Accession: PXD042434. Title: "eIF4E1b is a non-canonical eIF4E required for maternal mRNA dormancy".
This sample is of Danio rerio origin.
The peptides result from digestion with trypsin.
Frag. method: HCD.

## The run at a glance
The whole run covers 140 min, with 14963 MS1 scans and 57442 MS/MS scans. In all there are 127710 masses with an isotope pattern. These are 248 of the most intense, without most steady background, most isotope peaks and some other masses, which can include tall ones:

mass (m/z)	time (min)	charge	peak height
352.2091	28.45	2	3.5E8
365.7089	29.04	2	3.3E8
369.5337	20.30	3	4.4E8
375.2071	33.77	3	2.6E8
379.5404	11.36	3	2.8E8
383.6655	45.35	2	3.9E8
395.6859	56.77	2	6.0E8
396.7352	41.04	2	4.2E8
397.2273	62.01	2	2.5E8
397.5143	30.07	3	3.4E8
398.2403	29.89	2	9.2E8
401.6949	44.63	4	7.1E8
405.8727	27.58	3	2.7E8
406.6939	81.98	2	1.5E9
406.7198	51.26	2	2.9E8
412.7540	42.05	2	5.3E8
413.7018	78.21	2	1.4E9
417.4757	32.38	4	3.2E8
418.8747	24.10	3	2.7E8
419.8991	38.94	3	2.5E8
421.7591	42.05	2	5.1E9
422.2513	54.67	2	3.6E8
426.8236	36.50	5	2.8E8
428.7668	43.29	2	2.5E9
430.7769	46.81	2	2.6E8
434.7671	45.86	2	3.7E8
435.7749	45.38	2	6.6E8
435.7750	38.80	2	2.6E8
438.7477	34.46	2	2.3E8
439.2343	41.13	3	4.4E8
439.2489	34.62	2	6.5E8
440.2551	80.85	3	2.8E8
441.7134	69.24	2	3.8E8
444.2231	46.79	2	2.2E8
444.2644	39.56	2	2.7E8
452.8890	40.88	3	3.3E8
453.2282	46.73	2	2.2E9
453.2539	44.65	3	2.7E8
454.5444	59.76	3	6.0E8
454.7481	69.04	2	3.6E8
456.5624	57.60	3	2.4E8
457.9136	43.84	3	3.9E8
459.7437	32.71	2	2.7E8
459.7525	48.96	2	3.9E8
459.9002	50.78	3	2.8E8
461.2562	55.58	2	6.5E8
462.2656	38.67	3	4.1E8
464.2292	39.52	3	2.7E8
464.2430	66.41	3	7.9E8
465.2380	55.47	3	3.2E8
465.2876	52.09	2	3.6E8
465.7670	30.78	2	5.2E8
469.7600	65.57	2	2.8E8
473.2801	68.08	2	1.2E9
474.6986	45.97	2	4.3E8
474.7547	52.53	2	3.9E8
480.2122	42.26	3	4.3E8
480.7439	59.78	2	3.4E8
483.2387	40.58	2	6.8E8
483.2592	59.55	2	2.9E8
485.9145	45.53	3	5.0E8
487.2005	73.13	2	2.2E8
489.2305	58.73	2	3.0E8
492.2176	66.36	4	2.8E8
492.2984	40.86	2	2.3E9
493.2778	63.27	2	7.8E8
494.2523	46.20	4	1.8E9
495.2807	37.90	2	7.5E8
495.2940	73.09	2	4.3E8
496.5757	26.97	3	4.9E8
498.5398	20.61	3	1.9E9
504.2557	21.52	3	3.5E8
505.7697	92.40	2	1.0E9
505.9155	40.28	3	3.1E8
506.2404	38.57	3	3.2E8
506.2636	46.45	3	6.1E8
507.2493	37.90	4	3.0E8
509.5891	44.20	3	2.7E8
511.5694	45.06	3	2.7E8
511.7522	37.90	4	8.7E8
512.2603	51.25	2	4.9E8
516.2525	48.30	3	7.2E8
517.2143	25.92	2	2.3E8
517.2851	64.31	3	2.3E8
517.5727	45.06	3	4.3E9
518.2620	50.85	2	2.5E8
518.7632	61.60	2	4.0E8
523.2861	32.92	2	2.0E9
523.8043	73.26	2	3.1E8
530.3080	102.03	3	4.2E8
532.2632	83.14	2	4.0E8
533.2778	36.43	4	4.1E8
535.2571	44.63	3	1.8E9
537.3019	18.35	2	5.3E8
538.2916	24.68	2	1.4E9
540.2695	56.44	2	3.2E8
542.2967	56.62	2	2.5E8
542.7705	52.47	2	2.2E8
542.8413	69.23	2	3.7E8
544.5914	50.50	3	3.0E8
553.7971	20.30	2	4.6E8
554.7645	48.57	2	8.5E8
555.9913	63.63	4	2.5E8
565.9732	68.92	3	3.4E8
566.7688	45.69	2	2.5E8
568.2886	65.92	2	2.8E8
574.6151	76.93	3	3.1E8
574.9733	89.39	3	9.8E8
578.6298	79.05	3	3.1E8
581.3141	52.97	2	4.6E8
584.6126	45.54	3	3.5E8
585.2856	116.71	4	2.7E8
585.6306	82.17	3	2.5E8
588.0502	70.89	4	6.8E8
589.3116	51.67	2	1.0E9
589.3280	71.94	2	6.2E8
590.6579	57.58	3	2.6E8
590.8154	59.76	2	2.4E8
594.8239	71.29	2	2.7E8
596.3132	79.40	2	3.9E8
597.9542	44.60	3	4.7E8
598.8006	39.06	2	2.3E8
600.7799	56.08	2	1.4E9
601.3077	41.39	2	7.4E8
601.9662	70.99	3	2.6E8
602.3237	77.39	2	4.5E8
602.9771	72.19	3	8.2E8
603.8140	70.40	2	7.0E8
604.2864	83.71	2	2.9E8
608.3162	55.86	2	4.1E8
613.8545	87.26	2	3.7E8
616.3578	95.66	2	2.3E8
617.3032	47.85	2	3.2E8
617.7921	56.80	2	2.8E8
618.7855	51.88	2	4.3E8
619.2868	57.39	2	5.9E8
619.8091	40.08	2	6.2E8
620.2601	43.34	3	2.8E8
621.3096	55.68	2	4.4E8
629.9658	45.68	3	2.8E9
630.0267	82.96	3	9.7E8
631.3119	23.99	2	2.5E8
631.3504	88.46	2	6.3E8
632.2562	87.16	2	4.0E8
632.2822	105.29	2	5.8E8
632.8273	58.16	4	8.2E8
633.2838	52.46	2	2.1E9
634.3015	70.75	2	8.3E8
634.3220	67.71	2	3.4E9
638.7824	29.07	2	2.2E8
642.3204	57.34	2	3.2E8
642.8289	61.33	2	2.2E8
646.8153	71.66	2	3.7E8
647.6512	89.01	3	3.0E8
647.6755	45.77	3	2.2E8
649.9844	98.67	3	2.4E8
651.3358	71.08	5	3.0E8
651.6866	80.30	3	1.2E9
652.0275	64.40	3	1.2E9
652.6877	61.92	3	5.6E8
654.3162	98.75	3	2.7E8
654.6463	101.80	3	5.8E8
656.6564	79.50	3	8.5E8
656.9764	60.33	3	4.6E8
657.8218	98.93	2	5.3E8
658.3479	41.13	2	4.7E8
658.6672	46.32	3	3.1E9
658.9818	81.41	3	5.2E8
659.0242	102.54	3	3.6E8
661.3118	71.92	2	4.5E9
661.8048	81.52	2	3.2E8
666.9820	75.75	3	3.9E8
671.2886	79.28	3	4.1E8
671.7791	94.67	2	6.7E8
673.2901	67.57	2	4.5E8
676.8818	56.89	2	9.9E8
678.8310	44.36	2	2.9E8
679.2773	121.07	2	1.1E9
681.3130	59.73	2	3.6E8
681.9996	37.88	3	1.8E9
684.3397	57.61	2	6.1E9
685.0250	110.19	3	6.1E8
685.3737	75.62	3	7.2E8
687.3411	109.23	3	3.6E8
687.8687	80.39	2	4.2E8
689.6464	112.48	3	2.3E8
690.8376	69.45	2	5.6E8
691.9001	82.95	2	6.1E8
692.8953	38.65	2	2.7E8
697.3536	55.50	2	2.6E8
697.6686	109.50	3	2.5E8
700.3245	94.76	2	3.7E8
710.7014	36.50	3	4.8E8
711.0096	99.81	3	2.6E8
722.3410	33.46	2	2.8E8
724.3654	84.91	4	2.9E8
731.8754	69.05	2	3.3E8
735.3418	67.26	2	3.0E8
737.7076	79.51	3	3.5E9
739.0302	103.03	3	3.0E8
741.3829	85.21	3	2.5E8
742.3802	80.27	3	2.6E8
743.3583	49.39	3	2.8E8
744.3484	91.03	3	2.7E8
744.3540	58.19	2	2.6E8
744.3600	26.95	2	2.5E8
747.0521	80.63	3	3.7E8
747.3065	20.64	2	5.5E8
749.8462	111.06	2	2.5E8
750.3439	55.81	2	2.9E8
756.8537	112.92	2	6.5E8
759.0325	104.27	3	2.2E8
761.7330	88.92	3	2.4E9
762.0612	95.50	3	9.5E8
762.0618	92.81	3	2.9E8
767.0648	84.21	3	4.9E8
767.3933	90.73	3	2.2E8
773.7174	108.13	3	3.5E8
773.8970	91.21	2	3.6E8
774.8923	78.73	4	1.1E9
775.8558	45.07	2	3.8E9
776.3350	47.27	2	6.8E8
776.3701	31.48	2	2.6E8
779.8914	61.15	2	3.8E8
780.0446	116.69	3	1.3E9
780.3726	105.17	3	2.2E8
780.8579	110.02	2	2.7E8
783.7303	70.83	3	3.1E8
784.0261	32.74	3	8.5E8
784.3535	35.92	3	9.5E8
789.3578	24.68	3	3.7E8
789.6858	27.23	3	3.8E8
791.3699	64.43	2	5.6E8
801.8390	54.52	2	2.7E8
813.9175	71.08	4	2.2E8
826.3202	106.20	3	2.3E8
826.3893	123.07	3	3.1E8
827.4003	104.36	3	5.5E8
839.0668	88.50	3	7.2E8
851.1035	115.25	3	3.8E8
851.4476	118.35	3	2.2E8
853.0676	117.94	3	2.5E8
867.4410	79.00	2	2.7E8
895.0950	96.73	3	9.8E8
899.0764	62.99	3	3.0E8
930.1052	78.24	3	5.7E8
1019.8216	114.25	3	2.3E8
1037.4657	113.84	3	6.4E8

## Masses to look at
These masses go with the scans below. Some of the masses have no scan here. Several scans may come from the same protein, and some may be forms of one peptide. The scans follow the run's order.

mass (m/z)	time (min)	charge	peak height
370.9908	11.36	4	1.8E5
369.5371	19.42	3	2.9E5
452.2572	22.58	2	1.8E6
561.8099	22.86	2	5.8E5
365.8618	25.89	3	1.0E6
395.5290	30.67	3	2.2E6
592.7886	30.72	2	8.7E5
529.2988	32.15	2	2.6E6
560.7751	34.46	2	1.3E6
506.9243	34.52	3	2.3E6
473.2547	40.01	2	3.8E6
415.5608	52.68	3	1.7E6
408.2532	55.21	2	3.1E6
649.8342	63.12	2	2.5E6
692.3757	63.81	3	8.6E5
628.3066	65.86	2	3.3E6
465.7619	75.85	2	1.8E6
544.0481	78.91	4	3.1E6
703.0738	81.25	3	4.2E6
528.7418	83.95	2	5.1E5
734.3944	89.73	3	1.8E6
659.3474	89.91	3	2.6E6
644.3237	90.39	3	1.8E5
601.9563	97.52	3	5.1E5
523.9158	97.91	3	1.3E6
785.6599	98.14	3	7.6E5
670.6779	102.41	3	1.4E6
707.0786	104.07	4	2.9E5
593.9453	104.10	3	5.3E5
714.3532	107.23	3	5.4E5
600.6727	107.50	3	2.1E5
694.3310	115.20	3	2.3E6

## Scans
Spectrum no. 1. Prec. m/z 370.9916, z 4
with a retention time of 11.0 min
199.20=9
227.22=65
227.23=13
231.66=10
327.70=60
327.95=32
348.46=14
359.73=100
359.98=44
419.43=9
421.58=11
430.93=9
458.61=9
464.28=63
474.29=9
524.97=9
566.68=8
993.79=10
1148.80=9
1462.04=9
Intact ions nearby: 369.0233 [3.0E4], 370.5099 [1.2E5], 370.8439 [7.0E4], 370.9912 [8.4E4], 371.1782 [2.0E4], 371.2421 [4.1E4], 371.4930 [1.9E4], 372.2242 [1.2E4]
Putative peptide: unassigned

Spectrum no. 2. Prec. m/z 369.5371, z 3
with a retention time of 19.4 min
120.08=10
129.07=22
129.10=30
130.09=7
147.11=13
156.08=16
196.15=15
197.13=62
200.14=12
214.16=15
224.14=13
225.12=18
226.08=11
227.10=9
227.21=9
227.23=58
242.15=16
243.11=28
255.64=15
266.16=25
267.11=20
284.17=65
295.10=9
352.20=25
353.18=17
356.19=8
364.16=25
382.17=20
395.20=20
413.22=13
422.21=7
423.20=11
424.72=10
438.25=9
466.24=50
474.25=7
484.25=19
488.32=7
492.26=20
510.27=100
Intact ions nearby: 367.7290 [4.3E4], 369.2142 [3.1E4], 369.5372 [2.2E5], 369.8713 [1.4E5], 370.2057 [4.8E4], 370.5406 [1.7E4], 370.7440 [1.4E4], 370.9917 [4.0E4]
Putative peptide: QIQNIPEHK (prob. 99%)
Interpreted peaks: y1 = 147.11, y2 = 284.17, y3 = 413.22, y4 = 510.27, y4^2 = 255.64, b2 = 242.15, b4 = 484.25, y1-H2O = 129.10, y1-NH3 = 130.09, y2-H2O = 266.16, y3-H2O = 395.20, y4-H2O = 492.26, y7-NH3^2 = 424.72, b2-H2O = 224.14, b2-NH3 = 225.12, b3-H2O = 352.20, b3-NH3 = 353.18, b4-H2O = 466.24, a2 = 214.16, internal-PE = 227.10, internal-QN = 243.11, internal-EH = 267.11, internal-IQN = 356.19, internal-PEH = 364.16

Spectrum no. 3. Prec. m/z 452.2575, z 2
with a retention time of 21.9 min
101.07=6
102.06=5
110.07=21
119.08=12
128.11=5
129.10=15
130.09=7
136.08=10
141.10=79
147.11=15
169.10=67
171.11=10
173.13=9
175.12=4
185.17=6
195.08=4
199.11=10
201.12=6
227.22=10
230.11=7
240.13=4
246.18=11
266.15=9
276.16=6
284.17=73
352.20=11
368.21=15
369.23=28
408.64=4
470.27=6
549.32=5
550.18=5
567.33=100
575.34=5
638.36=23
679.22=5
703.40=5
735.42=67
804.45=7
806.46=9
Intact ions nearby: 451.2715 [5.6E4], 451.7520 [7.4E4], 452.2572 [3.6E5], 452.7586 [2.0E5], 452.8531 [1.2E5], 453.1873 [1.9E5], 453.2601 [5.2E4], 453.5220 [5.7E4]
Putative peptide: no confident match

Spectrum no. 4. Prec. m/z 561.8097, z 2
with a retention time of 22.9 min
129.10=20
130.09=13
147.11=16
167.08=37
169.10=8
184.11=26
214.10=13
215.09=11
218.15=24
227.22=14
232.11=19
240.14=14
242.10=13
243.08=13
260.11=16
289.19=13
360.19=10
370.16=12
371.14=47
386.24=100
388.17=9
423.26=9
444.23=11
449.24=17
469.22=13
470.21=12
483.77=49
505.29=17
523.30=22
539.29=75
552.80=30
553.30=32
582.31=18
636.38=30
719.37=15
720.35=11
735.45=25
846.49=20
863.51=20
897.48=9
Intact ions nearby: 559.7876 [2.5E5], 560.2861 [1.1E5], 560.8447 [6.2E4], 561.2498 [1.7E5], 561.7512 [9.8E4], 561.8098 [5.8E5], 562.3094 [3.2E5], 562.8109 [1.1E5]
Putative peptide: QMQVLHPAAK (prob. 99%)
Interpreted peaks: y1 = 147.11, y2 = 218.15, y3 = 289.19, y4 = 386.24, y5 = 523.30, y6 = 636.38, y7 = 735.45, y8 = 863.51, b2 = 260.11, b3 = 388.17, y1-H2O = 129.10, y1-NH3 = 130.09, y8-NH3 = 846.49, b2-H2O = 242.10, b2-NH3 = 243.08, b3-H2O = 370.16, b3-NH3 = 371.14, b4-H2O = 469.22, b4-NH3 = 470.21, b5-H2O = 582.31, b6-H2O = 719.37, b6-NH3 = 720.35, b6-H2O^2 = 360.19, b8-H2O^2 = 444.23, a2 = 232.11, p-H2O^2 = 552.80, internal-PA = 169.10, internal-PAA = 240.14, p-H2O^2+i = 553.30

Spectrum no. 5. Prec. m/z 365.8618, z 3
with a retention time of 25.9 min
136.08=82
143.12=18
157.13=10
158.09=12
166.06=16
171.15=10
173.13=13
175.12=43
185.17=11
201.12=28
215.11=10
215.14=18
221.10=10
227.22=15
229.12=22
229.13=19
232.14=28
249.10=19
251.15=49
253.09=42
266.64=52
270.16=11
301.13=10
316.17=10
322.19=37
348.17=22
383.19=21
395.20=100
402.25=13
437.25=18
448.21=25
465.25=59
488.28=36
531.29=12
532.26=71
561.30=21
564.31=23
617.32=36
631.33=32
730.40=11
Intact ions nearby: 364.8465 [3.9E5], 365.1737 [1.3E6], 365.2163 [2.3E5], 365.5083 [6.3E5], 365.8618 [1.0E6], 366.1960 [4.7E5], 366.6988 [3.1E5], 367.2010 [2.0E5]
Putative peptide: HDLVVHYGR (prob. 99%)
Interpreted peaks: y1 = 175.12, y2 = 232.14, y3 = 395.20, y4 = 532.26, y4^2 = 266.64, y5 = 631.33, y5^2 = 316.17, y6 = 730.40, b2 = 253.09, b4 = 465.25, b5 = 564.31, y1-NH3 = 158.09, y2-NH3 = 215.11, b3-H2O = 348.17, a4 = 437.25, internal-DL-CO = 201.12, internal-DL = 229.12, internal-HY = 301.13, immonium Y = 136.08

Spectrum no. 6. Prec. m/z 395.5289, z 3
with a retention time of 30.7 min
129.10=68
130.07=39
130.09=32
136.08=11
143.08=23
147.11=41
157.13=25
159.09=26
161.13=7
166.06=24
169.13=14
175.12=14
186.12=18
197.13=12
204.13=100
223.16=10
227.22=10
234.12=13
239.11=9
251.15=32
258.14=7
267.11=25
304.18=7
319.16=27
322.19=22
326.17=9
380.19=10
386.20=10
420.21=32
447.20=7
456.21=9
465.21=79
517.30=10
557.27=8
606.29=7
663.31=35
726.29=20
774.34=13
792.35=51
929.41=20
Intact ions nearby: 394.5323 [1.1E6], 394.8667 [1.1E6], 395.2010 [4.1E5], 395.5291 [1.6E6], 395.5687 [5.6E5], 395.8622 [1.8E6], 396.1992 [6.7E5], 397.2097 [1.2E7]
Putative peptide: AAIHEGWTDGK (prob. 99%)
Interpreted peaks: y1 = 147.11, y2 = 204.13, y3 = 319.16, y4 = 420.21, y5 = 606.29, y6 = 663.31, y7 = 792.35, y8 = 929.41, y8^2 = 465.21, y10^2 = 557.27, b2 = 143.08, y1-H2O = 129.10, y1-NH3 = 130.09, y2-H2O = 186.12, y7-H2O = 774.34, y8-H2O^2 = 456.21, internal-IH-CO = 223.16, internal-HE-CO = 239.11, internal-IH = 251.15, internal-HE = 267.11, internal-AIH = 322.19, internal-IHE = 380.19, immonium W = 159.09

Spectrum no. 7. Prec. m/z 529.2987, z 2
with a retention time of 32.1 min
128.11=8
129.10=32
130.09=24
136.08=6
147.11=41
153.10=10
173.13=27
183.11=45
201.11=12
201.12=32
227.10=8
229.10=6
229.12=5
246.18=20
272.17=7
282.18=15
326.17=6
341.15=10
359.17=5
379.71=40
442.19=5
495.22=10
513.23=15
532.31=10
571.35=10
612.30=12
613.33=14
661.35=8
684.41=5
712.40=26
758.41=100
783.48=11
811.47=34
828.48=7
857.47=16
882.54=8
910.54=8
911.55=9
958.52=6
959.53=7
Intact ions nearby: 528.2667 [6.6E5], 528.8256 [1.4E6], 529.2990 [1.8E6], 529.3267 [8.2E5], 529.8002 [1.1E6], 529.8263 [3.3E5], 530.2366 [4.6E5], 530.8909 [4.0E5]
Putative peptide: VTVPENTAVK (prob. 99%)
Interpreted peaks: y1 = 147.11, y2 = 246.18, y5 = 532.31, y6 = 661.35, y7 = 758.41, y7^2 = 379.71, y8 = 857.47, y9 = 958.52, b2 = 201.12, y1-H2O = 129.10, y1-NH3 = 130.09, b2-H2O = 183.11, b3-H2O = 282.18, a2 = 173.13, internal-PE = 227.10, internal-VPE = 326.17, internal-PEN = 341.15, internal-PENT = 442.19, internal-PENTA = 513.23, internal-PENTAV = 612.30, y9+i = 959.53

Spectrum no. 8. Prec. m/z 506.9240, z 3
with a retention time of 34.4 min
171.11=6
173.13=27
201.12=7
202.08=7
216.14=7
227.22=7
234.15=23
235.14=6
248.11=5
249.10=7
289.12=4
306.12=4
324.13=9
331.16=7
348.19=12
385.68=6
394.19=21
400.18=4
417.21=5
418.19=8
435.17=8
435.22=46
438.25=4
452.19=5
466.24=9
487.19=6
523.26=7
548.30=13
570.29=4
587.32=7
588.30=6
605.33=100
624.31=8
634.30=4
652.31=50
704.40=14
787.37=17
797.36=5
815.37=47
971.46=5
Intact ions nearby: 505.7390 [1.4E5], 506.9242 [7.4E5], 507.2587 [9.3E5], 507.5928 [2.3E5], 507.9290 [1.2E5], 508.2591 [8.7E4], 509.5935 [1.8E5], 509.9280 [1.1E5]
Putative peptide: SLQHGEYVGLSNSK (prob. 99%)
Interpreted peaks: y2 = 234.15, y3 = 348.19, y4 = 435.22, y5 = 548.30, y6 = 605.33, y7 = 704.40, b2 = 201.12, b4 = 466.24, b5 = 523.26, b6 = 652.31, b7 = 815.37, b9 = 971.46, y2-H2O = 216.14, y3-NH3 = 331.16, y4-H2O = 417.21, y4-NH3 = 418.19, y6-H2O = 587.32, y6-NH3 = 588.30, b6-H2O = 634.30, b7-H2O = 797.36, a2 = 173.13, a4 = 438.25, a6 = 624.31, a7 = 787.37, internal-GL = 171.11, internal-SN = 202.08, internal-SNS = 289.12, internal-HGE-H2O = 306.12, internal-HGE = 324.13, internal-QHGE = 452.19, internal-HGEY = 487.19

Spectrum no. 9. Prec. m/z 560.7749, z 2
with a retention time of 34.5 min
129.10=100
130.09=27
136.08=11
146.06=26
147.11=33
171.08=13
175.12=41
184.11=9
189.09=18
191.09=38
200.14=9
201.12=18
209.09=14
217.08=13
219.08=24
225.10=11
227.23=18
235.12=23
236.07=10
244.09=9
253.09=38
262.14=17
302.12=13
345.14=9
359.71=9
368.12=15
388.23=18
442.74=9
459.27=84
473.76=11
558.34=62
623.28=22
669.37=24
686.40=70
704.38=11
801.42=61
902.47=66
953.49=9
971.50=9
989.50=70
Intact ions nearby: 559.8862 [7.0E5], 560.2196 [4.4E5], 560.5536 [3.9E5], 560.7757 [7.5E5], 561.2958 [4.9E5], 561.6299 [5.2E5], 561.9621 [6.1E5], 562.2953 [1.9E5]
Putative peptide: MSTDQVANVR (prob. 99%)
Interpreted peaks: y1 = 175.12, y3 = 388.23, y4 = 459.27, y5 = 558.34, y6 = 686.40, y7 = 801.42, y8 = 902.47, y9 = 989.50, b2 = 219.08, y6-NH3 = 669.37, y8-H2O^2 = 442.74, y9-H2O = 971.50, b3-H2O = 302.12, a2 = 191.09, internal-ST-H2O = 171.08, internal-ST = 189.09, internal-TD = 217.08, internal-DQ = 244.09, internal-TDQ = 345.14

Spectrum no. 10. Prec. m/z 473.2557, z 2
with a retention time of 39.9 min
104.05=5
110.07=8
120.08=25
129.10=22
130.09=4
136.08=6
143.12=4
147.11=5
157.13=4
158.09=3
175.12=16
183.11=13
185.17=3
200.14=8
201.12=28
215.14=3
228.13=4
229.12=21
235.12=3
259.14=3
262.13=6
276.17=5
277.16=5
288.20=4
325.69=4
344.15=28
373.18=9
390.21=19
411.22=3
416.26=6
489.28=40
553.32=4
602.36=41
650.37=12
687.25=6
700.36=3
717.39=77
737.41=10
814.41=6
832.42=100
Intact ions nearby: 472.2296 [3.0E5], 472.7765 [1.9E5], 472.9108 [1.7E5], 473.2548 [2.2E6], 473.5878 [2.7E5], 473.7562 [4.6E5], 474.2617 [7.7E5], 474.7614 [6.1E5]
Putative peptide: IDDLVNTR (prob. 99%)
Interpreted peaks: y1 = 175.12, y2 = 276.17, y3 = 390.21, y4 = 489.28, y5 = 602.36, y6 = 717.39, y7 = 832.42, b2 = 229.12, b3 = 344.15, y1-NH3 = 158.09, y2-NH3 = 259.14, y3-NH3 = 373.18, y6-NH3 = 700.36, y7-H2O = 814.41, a2 = 201.12

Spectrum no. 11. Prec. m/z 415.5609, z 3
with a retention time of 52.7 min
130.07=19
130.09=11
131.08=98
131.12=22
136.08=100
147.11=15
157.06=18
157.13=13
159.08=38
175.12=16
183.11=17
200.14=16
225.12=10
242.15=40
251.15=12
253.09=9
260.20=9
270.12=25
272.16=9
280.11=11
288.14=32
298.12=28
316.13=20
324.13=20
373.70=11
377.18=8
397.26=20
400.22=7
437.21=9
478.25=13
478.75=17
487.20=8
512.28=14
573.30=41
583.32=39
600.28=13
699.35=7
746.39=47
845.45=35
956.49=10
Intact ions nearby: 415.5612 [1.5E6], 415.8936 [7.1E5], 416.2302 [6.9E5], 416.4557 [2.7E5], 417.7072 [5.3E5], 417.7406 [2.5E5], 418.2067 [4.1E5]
Putative peptide: SALQVYADHLK (prob. 99%)
Interpreted peaks: y1 = 147.11, y2 = 260.20, y3 = 397.26, y4 = 512.28, y5 = 583.32, y6 = 746.39, y6^2 = 373.70, y7 = 845.45, b2 = 159.08, b3 = 272.16, b4 = 400.22, y1-NH3 = 130.09, y8-NH3 = 956.49, y8-H2O^2 = 478.25, y8-NH3^2 = 478.75, a2 = 131.08, internal-LQ = 242.15, internal-HL = 251.15, internal-DH = 253.09, internal-ADH = 324.13, internal-ADHL = 437.21, internal-YADH = 487.20, immonium Y = 136.08

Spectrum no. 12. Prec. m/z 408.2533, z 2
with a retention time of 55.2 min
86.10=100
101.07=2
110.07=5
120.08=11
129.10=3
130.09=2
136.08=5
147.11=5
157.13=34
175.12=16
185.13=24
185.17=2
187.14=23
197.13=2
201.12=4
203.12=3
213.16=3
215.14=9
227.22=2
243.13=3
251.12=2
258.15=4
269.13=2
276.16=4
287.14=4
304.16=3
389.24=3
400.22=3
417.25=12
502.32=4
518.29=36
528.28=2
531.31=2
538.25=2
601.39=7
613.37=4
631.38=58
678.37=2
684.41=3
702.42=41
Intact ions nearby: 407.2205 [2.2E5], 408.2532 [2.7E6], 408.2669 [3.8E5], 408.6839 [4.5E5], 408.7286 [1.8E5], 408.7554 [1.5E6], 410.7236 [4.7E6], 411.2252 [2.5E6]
Putative peptide: LALTLER (prob. 99%)
Interpreted peaks: y1 = 175.12, y2 = 304.16, y3 = 417.25, y4 = 518.29, y5 = 631.38, y6 = 702.42, b2 = 185.13, y2-NH3 = 287.14, y3-NH3 = 400.22, y5-H2O = 613.37, y6-H2O = 684.41, a2 = 157.13, internal-LT-CO = 187.14, internal-LT-H2O = 197.13, internal-LT = 215.14, internal-LE = 243.13, immonium L/I = 86.10

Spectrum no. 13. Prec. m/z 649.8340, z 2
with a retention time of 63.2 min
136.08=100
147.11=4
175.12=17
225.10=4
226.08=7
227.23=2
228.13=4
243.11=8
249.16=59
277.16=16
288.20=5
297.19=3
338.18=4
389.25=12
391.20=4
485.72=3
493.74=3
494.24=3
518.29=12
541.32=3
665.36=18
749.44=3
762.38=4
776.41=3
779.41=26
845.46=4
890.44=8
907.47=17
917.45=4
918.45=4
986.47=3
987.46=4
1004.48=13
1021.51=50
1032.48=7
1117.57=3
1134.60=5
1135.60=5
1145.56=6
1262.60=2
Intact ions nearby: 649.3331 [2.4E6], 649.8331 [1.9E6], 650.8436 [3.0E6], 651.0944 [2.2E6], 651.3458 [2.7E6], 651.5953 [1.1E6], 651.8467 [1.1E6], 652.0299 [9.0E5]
Putative peptide: none found

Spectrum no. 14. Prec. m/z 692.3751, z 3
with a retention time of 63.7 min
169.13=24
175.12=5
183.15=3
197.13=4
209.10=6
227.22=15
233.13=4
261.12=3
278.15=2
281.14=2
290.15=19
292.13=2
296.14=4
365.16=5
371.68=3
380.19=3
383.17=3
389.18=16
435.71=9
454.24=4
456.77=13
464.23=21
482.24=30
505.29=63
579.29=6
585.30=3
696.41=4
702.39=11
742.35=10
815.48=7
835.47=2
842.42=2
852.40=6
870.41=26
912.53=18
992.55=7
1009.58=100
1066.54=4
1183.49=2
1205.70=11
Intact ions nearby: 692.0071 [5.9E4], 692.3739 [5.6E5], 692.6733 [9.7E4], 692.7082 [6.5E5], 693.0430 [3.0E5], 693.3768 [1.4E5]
Putative peptide: AHSSVPYQPVPPLGQTLQR (prob. 99%)
Interpreted peaks: y1 = 175.12, y6 = 702.39, y7 = 815.48, y8 = 912.53, y8^2 = 456.77, y9 = 1009.58, y9^2 = 505.29, y11 = 1205.70, b2 = 209.10, b3 = 296.14, b4 = 383.17, b5 = 482.24, b6 = 579.29, b6^2 = 290.15, b7 = 742.35, b7^2 = 371.68, b8 = 870.41, b8^2 = 435.71, b10 = 1066.54, y9-NH3 = 992.55, b4-H2O = 365.16, b5-H2O = 464.23, b6-H2O^2 = 281.14, b8-H2O = 852.40, a5 = 454.24, a8 = 842.42, internal-VP-CO = 169.13, internal-VP = 197.13, internal-PY-CO = 233.13, internal-PY = 261.12, internal-YQ = 292.13, internal-PYQ = 389.18, internal-PYQPV = 585.30

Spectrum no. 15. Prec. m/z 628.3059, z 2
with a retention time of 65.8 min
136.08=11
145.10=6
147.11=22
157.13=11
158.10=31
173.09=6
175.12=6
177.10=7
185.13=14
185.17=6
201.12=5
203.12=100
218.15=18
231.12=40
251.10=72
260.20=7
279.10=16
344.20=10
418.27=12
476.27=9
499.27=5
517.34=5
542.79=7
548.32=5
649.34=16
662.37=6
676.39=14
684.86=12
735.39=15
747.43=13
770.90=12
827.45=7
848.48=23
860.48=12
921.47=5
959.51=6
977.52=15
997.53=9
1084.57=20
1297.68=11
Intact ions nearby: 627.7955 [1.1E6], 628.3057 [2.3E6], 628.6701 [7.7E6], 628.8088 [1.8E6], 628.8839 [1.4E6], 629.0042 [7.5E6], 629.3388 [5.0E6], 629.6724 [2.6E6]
Putative peptide: DYETASLSEIK (prob. 99%)
Interpreted peaks: y1 = 147.11, y2 = 260.20, y4 = 476.27, y6 = 676.39, y7 = 747.43, y8 = 848.48, y9 = 977.52, b2 = 279.10, y9-H2O = 959.51, a2 = 251.10, immonium Y = 136.08

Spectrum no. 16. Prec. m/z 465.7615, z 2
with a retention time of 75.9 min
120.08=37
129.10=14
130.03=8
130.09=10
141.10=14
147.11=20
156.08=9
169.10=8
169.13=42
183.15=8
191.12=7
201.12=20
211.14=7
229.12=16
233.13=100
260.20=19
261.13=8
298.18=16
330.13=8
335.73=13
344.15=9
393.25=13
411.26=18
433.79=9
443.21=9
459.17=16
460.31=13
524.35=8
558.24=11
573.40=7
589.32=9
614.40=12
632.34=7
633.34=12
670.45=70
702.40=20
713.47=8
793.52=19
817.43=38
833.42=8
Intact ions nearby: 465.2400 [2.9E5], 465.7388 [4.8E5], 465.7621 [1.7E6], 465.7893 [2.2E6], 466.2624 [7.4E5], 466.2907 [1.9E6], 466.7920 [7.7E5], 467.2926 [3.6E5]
Putative peptide: IDIDDVIK (prob. 99%)
Interpreted peaks: y1 = 147.11, y2 = 260.20, y5 = 589.32, y6 = 702.40, y7 = 817.43, b2 = 229.12, y1-H2O = 129.10, y1-NH3 = 130.09, a2 = 201.12, internal-DDV = 330.13, internal-DID = 344.15, internal-IDDV = 443.21, internal-DIDD = 459.17

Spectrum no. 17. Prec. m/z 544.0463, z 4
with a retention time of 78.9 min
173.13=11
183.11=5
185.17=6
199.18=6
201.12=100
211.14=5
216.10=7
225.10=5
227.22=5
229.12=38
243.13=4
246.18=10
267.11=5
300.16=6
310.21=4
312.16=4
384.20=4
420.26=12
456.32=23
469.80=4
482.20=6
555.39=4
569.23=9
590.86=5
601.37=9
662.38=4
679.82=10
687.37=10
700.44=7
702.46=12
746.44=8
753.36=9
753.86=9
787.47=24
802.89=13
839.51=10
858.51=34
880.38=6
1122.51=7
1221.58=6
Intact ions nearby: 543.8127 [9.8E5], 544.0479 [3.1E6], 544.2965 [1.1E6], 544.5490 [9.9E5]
Putative peptide: ISQEHSPVDLEVHFVPLVK (prob. 99%)
Interpreted peaks: y2 = 246.18, y4 = 456.32, y5 = 555.39, y6 = 702.46, y7 = 839.51, y7^2 = 420.26, y8^2 = 469.80, y10^2 = 590.86, y13^2 = 746.44, y18^3 = 687.37, b2 = 201.12, b2-H2O = 183.11, b3-NH3 = 312.16, a2 = 173.13, internal-PL = 211.14, internal-SQ = 216.10, internal-HS = 225.10, internal-LE = 243.13, internal-EH = 267.11, internal-VPL = 310.21, internal-VHF = 384.20, internal-SQEH = 482.20
Probable second peptide in the scan: DLASVNNLLK (2+, m/z 543.81): b2 = 229.12, b3 = 300.16, y5 = 601.37, y6 = 700.44, y7 = 787.47, y8 = 858.51

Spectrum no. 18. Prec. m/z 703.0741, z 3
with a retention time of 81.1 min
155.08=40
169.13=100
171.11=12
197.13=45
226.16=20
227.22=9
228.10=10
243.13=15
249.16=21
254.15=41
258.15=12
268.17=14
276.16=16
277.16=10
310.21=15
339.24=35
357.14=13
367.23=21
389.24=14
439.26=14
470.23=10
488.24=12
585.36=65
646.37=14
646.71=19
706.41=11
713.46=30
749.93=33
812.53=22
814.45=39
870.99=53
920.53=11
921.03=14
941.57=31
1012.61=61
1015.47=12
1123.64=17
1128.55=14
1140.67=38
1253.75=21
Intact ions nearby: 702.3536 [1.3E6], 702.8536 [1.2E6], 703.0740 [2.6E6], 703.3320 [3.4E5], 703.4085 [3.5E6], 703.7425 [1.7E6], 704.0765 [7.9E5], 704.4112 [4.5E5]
Putative peptide: IGPVLESSALQAEVKPVLEK (prob. 99%)
Interpreted peaks: y2 = 276.16, y3 = 389.24, y5 = 585.36, y6 = 713.46, y7 = 812.53, y8 = 941.57, y9 = 1012.61, y10 = 1140.67, y11 = 1253.75, y13^2 = 706.41, y14^2 = 749.93, y15^2 = 814.45, y16^2 = 870.99, y17^2 = 920.53, y18^3 = 646.37, b2 = 171.11, b3 = 268.17, b4 = 367.23, y2-H2O = 258.15, y10-NH3 = 1123.64, a4 = 339.24, internal-GP = 155.08, internal-PV-CO = 169.13, internal-PV = 197.13, internal-KP = 226.16, internal-LE = 243.13, internal-GPV = 254.15, internal-PVL = 310.21, internal-PVLE = 439.26, y18^3+i = 646.71, y17^2+i = 921.03

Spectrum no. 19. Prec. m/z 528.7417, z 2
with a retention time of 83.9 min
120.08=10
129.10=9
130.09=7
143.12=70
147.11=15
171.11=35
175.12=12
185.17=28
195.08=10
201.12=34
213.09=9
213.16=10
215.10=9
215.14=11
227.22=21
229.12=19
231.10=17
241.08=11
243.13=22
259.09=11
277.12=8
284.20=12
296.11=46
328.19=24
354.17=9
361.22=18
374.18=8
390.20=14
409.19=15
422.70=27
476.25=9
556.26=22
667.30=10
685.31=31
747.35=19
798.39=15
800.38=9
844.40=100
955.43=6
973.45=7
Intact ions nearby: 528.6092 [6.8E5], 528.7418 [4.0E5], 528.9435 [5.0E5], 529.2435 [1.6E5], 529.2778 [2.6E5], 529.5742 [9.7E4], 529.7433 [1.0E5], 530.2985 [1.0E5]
Putative peptide: EEIEFIC[+45.9877]K (prob. 90%)
Interpreted peaks: y1 = 147.11, y2 = 296.11, y3 = 409.19, y4 = 556.26, y5 = 685.31, y6 = 798.39, b2 = 259.09, y1-H2O = 129.10, y1-NH3 = 130.09, y5-H2O = 667.30, b2-H2O = 241.08, b3-H2O = 354.17, a2 = 231.10, internal-IEF = 390.20, immonium F = 120.08

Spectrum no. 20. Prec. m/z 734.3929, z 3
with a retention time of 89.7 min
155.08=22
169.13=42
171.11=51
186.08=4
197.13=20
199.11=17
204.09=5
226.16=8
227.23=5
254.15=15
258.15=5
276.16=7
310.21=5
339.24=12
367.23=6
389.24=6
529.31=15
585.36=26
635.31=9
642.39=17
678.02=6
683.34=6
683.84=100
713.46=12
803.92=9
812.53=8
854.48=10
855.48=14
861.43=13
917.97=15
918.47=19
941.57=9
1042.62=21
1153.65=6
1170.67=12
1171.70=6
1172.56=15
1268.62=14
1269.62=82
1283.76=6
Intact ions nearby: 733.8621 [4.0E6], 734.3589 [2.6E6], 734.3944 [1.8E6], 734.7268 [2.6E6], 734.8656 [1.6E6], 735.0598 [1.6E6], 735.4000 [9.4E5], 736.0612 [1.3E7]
Putative peptide: IGPVLDSSC[+45.9877]LQTEVKPVLEK (prob. 90%)
Interpreted peaks: y2 = 276.16, y3 = 389.24, y5 = 585.36, y6 = 713.46, y7 = 812.53, y8 = 941.57, y9 = 1042.62, y10 = 1170.67, y11 = 1283.76, y14^2 = 803.92, y15^2 = 861.43, y16^2 = 917.97, b2 = 171.11, b4 = 367.23, y2-H2O = 258.15, y10-NH3 = 1153.65, a4 = 339.24, internal-GPV = 254.15, internal-PVL = 310.21, y16^2+i = 918.47

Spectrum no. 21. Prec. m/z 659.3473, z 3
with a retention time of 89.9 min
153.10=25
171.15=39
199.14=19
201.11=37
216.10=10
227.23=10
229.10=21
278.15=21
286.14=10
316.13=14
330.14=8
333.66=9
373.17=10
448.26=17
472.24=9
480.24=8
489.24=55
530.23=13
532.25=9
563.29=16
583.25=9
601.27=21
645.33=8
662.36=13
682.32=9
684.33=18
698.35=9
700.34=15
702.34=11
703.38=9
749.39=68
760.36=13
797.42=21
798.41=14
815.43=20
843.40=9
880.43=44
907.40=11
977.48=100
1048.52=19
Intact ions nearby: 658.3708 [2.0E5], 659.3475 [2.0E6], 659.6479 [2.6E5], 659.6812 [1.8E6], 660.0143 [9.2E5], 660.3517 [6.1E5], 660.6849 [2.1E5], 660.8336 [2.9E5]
Putative peptide: VVSQNSSLLAPMSVDAVMK (prob. 99%)
Interpreted peaks: y2 = 278.15, y4 = 448.26, y5 = 563.29, y6 = 662.36, y7 = 749.39, y8 = 880.43, y9 = 977.48, y9^2 = 489.24, y10 = 1048.52, b2 = 199.14, b7 = 702.34, b8 = 815.43, y6-NH3 = 645.33, y9-H2O^2 = 480.24, b7-H2O = 684.33, b8-H2O = 797.42, a2 = 171.15, internal-PM-CO = 201.11, internal-SQ = 216.10, internal-PM = 229.10, internal-VDA = 286.14, internal-PMS = 316.13, internal-SQN = 330.14, internal-SVDA = 373.17, internal-PMSVD = 530.23, internal-PMSVDA = 601.27

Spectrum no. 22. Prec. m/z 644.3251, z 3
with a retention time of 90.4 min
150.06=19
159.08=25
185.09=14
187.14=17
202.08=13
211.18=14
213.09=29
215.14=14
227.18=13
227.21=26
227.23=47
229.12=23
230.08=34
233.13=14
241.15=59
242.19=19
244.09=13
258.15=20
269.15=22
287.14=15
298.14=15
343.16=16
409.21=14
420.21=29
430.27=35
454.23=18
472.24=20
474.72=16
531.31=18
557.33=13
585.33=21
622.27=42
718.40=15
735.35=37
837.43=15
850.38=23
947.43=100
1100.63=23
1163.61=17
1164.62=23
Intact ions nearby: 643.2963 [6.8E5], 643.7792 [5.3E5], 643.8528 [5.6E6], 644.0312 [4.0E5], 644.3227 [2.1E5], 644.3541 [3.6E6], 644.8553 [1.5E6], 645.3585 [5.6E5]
Putative peptide: SGVDLLLTGQPDLSDSGEK (prob. 90%)
Interpreted peaks: y4 = 420.21, y6 = 622.27, y7 = 735.35, y8 = 850.38, y9 = 947.43, b5 = 472.24, b6 = 585.33, y2-H2O = 258.15, b5-H2O = 454.23, a6 = 557.33, internal-TGQ = 287.14

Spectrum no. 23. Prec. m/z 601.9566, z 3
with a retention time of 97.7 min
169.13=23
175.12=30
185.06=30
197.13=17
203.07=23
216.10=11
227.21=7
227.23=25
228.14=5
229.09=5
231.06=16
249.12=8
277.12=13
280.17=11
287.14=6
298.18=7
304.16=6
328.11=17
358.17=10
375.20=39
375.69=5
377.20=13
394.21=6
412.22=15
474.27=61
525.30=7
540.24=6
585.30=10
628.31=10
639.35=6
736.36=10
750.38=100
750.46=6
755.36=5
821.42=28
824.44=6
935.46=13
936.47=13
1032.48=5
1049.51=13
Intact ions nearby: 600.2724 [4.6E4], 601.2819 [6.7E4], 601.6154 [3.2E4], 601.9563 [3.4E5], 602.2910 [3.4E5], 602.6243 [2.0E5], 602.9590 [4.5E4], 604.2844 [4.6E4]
Putative peptide: DDPVTNLNNAFEVAER (prob. 99%)
Interpreted peaks: y1 = 175.12, y2 = 304.16, y3 = 375.20, y4 = 474.27, y6 = 750.38, y6^2 = 375.69, y7 = 821.42, y8 = 935.46, y9 = 1049.51, b2 = 231.06, b3 = 328.11, b7 = 755.36, y2-NH3 = 287.14, y3-NH3 = 358.17, y5-H2O = 585.30, y9-NH3 = 1032.48, a2 = 203.07, internal-PV-CO = 169.13, internal-PV = 197.13, internal-TN = 216.10, internal-NL = 228.14, internal-NN = 229.09, internal-FE-CO = 249.12, internal-FE = 277.12, internal-PVT-H2O = 280.17, internal-PVT = 298.18, internal-PVTN = 412.22, internal-PVTNL = 525.30, internal-PVTNLN = 639.35, y8+i = 936.47

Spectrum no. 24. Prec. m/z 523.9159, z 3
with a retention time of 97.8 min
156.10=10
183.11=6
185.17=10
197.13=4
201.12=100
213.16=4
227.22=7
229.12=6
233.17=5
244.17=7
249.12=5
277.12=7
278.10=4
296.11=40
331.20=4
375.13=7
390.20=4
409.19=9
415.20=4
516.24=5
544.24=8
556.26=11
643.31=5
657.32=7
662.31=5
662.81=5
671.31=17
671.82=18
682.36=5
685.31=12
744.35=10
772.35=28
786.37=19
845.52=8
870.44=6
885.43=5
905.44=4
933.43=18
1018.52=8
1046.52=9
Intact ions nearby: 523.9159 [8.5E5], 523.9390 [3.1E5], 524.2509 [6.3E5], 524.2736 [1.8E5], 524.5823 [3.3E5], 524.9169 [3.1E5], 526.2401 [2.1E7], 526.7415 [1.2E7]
Relative to scan 19, this peptide measures about 513.26 Da heavier. The peaks in common include that scan's y2, y3, y4 and y5. Moved by the same mass: that scan's b2 to 772.35 (b6 here).
Putative peptide: DIEREEIEFIC[+45.9877]K (prob. 90%)
Interpreted peaks: y2 = 296.11, y3 = 409.19, y4 = 556.26, y5 = 685.31, y10^2 = 671.31, b2 = 229.12, b5 = 643.31, b6 = 772.35, b7 = 885.43, y2-H2O = 278.10, y10-H2O^2 = 662.31, b4-NH3^2 = 249.12, a2 = 201.12, a6 = 744.35, internal-EF = 277.12, internal-IEF = 390.20, internal-ERE = 415.20, internal-EREE = 544.24, y10-H2O^2+i = 662.81, y10^2+i = 671.82

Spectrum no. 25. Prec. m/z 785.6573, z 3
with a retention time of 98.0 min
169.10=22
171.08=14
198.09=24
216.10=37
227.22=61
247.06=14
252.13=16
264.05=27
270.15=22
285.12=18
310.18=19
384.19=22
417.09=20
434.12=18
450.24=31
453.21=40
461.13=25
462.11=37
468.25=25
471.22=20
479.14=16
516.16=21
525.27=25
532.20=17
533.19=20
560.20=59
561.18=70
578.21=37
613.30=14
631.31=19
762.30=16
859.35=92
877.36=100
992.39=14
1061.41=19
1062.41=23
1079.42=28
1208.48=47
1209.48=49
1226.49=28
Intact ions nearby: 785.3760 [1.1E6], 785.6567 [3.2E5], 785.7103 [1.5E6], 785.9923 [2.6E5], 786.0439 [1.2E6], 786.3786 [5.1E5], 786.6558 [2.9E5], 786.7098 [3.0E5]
Putative peptide: unidentified

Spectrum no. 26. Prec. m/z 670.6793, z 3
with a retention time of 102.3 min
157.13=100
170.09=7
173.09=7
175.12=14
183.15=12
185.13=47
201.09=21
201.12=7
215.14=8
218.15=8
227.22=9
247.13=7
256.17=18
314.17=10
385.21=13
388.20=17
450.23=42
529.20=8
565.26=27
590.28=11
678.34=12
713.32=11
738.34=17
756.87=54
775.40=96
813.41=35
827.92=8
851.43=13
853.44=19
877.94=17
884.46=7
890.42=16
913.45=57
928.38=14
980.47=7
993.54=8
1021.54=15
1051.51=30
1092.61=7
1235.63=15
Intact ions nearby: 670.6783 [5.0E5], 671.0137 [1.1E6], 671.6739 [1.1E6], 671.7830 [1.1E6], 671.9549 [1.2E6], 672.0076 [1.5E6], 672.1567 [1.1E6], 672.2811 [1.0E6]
Putative peptide: not identified

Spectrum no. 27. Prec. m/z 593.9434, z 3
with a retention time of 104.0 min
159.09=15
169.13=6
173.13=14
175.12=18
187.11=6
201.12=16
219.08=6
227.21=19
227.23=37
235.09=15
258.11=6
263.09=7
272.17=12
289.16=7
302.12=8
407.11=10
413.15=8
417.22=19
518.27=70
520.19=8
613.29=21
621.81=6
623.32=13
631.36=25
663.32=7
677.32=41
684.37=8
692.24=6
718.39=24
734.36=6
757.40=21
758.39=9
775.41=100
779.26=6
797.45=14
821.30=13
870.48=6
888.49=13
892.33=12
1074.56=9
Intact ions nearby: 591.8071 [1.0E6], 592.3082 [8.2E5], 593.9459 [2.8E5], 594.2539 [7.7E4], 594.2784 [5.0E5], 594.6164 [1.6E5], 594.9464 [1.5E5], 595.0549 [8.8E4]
Putative peptide: IC[+45.9877]EQWDALGSLTQNR (prob. 90%)
Interpreted peaks: y1 = 175.12, y2 = 289.16, y3 = 417.22, y4 = 518.27, y5 = 631.36, y6 = 718.39, y7 = 775.41, y8 = 888.49, y10 = 1074.56, b2 = 263.09, b4 = 520.19, b6 = 821.30, b7 = 892.33, y7-H2O = 757.40, y8-H2O = 870.48, a2 = 235.09, internal-SL-CO = 173.13, internal-SL = 201.12, internal-EQ = 258.11, internal-WD = 302.12, internal-C[+45.9877]EQ = 407.11, immonium W = 159.09

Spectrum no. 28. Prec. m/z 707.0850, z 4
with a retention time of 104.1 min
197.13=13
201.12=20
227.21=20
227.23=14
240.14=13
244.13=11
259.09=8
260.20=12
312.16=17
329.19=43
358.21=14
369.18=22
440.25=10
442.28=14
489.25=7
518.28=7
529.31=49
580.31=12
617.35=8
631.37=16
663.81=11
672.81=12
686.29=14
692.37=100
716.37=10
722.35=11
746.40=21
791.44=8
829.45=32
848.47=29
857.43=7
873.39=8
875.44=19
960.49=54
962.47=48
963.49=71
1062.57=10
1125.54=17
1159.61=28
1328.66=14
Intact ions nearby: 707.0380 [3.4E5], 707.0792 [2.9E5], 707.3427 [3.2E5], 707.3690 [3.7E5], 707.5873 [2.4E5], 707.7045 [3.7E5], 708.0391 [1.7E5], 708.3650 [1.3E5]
Putative peptide: EKEELEDLKDDVQEYSEDLEEIK (prob. 90%)
Interpreted peaks: y2 = 260.20, y4 = 518.28, y5 = 631.37, y6 = 746.40, y7 = 875.44, y8 = 962.47, y9 = 1125.54, b7 = 873.39, b11^2 = 672.81, b12^2 = 722.35, y7-H2O = 857.43, b2-H2O = 240.14, b3-H2O = 369.18, b11-H2O^2 = 663.81
Probable second peptide in the scan: DLDKPFLMPVDGVYSIPGR (3+, m/z 707.03): y3 = 329.19, y4 = 442.28, y5 = 529.31, y6 = 692.37, b6 = 716.37, y7 = 791.44, b7 = 829.45, y8 = 848.47, b8 = 960.49, y9 = 963.49, y10 = 1062.57, y11 = 1159.61, b12 = 1328.66

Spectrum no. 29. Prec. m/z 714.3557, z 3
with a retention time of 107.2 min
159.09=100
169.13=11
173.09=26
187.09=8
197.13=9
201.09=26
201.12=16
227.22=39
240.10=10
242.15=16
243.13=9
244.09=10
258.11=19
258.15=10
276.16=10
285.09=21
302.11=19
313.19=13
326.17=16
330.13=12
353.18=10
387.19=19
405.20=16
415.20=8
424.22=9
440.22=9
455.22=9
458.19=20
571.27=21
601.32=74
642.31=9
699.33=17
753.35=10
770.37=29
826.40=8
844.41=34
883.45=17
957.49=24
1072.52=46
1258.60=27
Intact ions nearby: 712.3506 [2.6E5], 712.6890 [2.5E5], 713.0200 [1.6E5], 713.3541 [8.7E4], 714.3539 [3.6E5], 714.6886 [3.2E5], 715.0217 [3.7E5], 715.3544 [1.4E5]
Putative peptide: AEEQLQALWDLENPVEEK (prob. 99%)
Interpreted peaks: y2 = 276.16, y3 = 405.20, y5 = 601.32, y7 = 844.41, y8 = 957.49, y9 = 1072.52, y10 = 1258.60, b2 = 201.09, b3 = 330.13, b4 = 458.19, b5 = 571.27, b6 = 699.33, b7 = 770.37, b8 = 883.45, y2-H2O = 258.15, y3-H2O = 387.19, y7-H2O = 826.40, b7-NH3 = 753.35, a2 = 173.09, internal-PV-CO = 169.13, internal-PV = 197.13, internal-EQ-H2O = 240.10, internal-QL = 242.15, internal-LE = 243.13, internal-EN = 244.09, internal-EQ = 258.11, internal-WD = 302.11, internal-LQA = 313.19, internal-PVE = 326.17, internal-LWD = 415.20, internal-ENPV = 440.22, internal-PVEE = 455.22, immonium W = 159.09

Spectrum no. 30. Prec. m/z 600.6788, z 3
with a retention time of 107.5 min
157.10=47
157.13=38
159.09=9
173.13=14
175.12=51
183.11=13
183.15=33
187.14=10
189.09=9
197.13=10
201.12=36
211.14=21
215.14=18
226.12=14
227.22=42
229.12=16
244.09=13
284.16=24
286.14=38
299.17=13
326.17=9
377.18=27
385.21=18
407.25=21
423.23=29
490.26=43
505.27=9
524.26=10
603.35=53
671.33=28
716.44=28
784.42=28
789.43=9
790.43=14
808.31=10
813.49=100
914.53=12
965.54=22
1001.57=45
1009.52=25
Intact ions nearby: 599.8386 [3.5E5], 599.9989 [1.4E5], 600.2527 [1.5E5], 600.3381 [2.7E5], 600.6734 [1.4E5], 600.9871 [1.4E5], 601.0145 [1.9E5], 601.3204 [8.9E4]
Putative peptide: GVEVLTSISTPLLLSDR (prob. 99%)
Interpreted peaks: y1 = 175.12, y3 = 377.18, y4 = 490.26, y5 = 603.35, y6 = 716.44, y7 = 813.49, y7^2 = 407.25, y8 = 914.53, y9 = 1001.57, b2 = 157.10, b3 = 286.14, b4 = 385.21, internal-SI-CO = 173.13, internal-SI-H2O = 183.11, internal-PL-CO = 183.15, internal-LT-CO = 187.14, internal-TS = 189.09, internal-LT-H2O = 197.13, internal-SI = 201.12, internal-PL = 211.14, internal-LT = 215.14, internal-VE = 229.12

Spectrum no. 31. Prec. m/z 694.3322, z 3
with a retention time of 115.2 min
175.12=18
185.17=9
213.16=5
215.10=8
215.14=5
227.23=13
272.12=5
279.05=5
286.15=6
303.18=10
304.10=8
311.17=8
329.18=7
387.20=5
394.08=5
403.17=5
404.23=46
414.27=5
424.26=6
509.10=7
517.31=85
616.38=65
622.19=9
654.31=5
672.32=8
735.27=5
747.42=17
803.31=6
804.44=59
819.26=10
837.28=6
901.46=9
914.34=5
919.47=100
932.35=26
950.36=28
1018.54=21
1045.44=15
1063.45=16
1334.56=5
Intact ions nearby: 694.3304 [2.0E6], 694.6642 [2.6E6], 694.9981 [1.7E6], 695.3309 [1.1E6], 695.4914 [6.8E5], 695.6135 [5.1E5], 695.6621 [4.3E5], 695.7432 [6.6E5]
Putative peptide: LGGTIDDC[+45.9877]ELVDGMVLTQR (prob. 90%)
Interpreted peaks: y1 = 175.12, y2 = 303.18, y3 = 404.23, y4 = 517.31, y5 = 616.38, y6 = 747.42, y7 = 804.44, y8 = 919.47, y9 = 1018.54, b4 = 329.18, b7 = 672.32, b9 = 950.36, b10 = 1063.45, b13 = 1334.56, y2-NH3 = 286.15, y3-NH3 = 387.20, y8-H2O = 901.46, b4-H2O = 311.17, b5-H2O = 424.26, b7-H2O = 654.31, b8-H2O = 803.31, b9-H2O = 932.35, b10-H2O = 1045.44, internal-LV-CO = 185.17, internal-LV = 213.16, internal-VD = 215.10, internal-TI = 215.14, internal-VDG = 272.12, internal-C[+45.9877]E = 279.05, internal-DGM = 304.10, internal-DC[+45.9877]E = 394.08, internal-VDGM = 403.17, internal-DDC[+45.9877]E = 509.10

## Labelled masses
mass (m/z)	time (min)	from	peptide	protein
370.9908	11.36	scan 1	no label	-
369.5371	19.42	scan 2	QIQNIPEHK	letm1
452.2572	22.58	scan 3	no label	-
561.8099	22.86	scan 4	QMQVLHPAAK	cct4
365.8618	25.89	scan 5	HDLVVHYGR	cratb
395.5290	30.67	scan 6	AAIHEGWTDGK	actn4
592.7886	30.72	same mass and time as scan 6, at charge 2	AAIHEGWTDGK	actn4
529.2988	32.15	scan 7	VTVPENTAVK	Uncharacterized protein LOC790938 (A1A5Y9)
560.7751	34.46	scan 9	MSTDQVANVR	a variant or close relative of ppp2r1ba
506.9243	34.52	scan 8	SLQHGEYVGLSNSK	Uncharacterized protein LOC790938 (A1A5Y9)
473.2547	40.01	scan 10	IDDLVNTR	cct4
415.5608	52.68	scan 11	SALQVYADHLK	apoa1b
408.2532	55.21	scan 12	LALTLER	cratb
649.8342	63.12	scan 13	no label	-
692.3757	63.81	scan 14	AHSSVPYQPVPPLGQTLQR	cratb
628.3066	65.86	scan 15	DYETASLSEIK	actn4
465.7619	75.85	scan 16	IDIDDVIK	letm1
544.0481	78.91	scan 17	ISQEHSPVDLEVHFVPLVK	a variant or close relative of ppp2r1ba
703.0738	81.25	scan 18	IGPVLESSALQAEVKPVLEK	a variant or close relative of ppp2r1ba
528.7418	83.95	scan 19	EEIEFIC[+45.9877]K	cct4
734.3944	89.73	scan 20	IGPVLDSSC[+45.9877]LQTEVKPVLEK	ppp2r1ba
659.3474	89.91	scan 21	VVSQNSSLLAPMSVDAVMK	cct4
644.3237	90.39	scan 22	SGVDLLLTGQPDLSDSGEK	Uncharacterized protein LOC790938 (A1A5Y9)
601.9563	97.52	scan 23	DDPVTNLNNAFEVAER	actn4
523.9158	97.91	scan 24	DIEREEIEFIC[+45.9877]K	cct4
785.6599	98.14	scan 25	no label	-
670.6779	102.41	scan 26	no label	-
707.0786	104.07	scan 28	EKEELEDLKDDVQEYSEDLEEIK	letm1
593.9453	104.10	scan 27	IC[+45.9877]EQWDALGSLTQNR	actn4
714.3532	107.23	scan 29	AEEQLQALWDLENPVEEK	Uncharacterized protein LOC790938 (A1A5Y9)
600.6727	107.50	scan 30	GVEVLTSISTPLLLSDR	cct4
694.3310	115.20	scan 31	LGGTIDDC[+45.9877]ELVDGMVLTQR	cct4

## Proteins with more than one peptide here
- Scans 2, 16 and 28: 3 peptides of Mitochondrial proton/calcium exchanger protein (letm1, Q1LY46). These scans cover residues 580-602, 676-684 and 700-707 of its 757 residues.
- Scans 4, 10, 19, 21, 24, 30 and 31: 7 peptides of T-complex protein 1 subunit delta (cct4, Q6PH46). These scans cover residues 74-83, 138-154, 169-187, 208-226, 321-332 and 526-533 of its 533 residues.
- Scans 5, 12 and 14: 3 peptides of Carnitine O-acetyltransferase b (cratb, A3KPZ2). These scans cover residues 23-41, 179-187 and 595-601 of its 614 residues.
- Scans 6, 15, 23 and 27: 4 peptides of Alpha-actinin-4 isoform X2 (actn4, A0A8M9QL95). These scans cover residues 208-223, 412-422, 430-440 and 488-502 of its 923 residues.
- Scans 7, 8, 22 and 29: 4 peptides of Uncharacterized protein LOC790938 (zgc:158423, A1A5Y9). These scans cover residues 25-34, 265-283, 343-360 and 390-403 of its 480 residues.
- Scans 9, 17, 18 and 20: 4 peptides of Protein phosphatase 2, regulatory subunit A, beta a (ppp2r1ba, A5PMV7) or of its close relatives.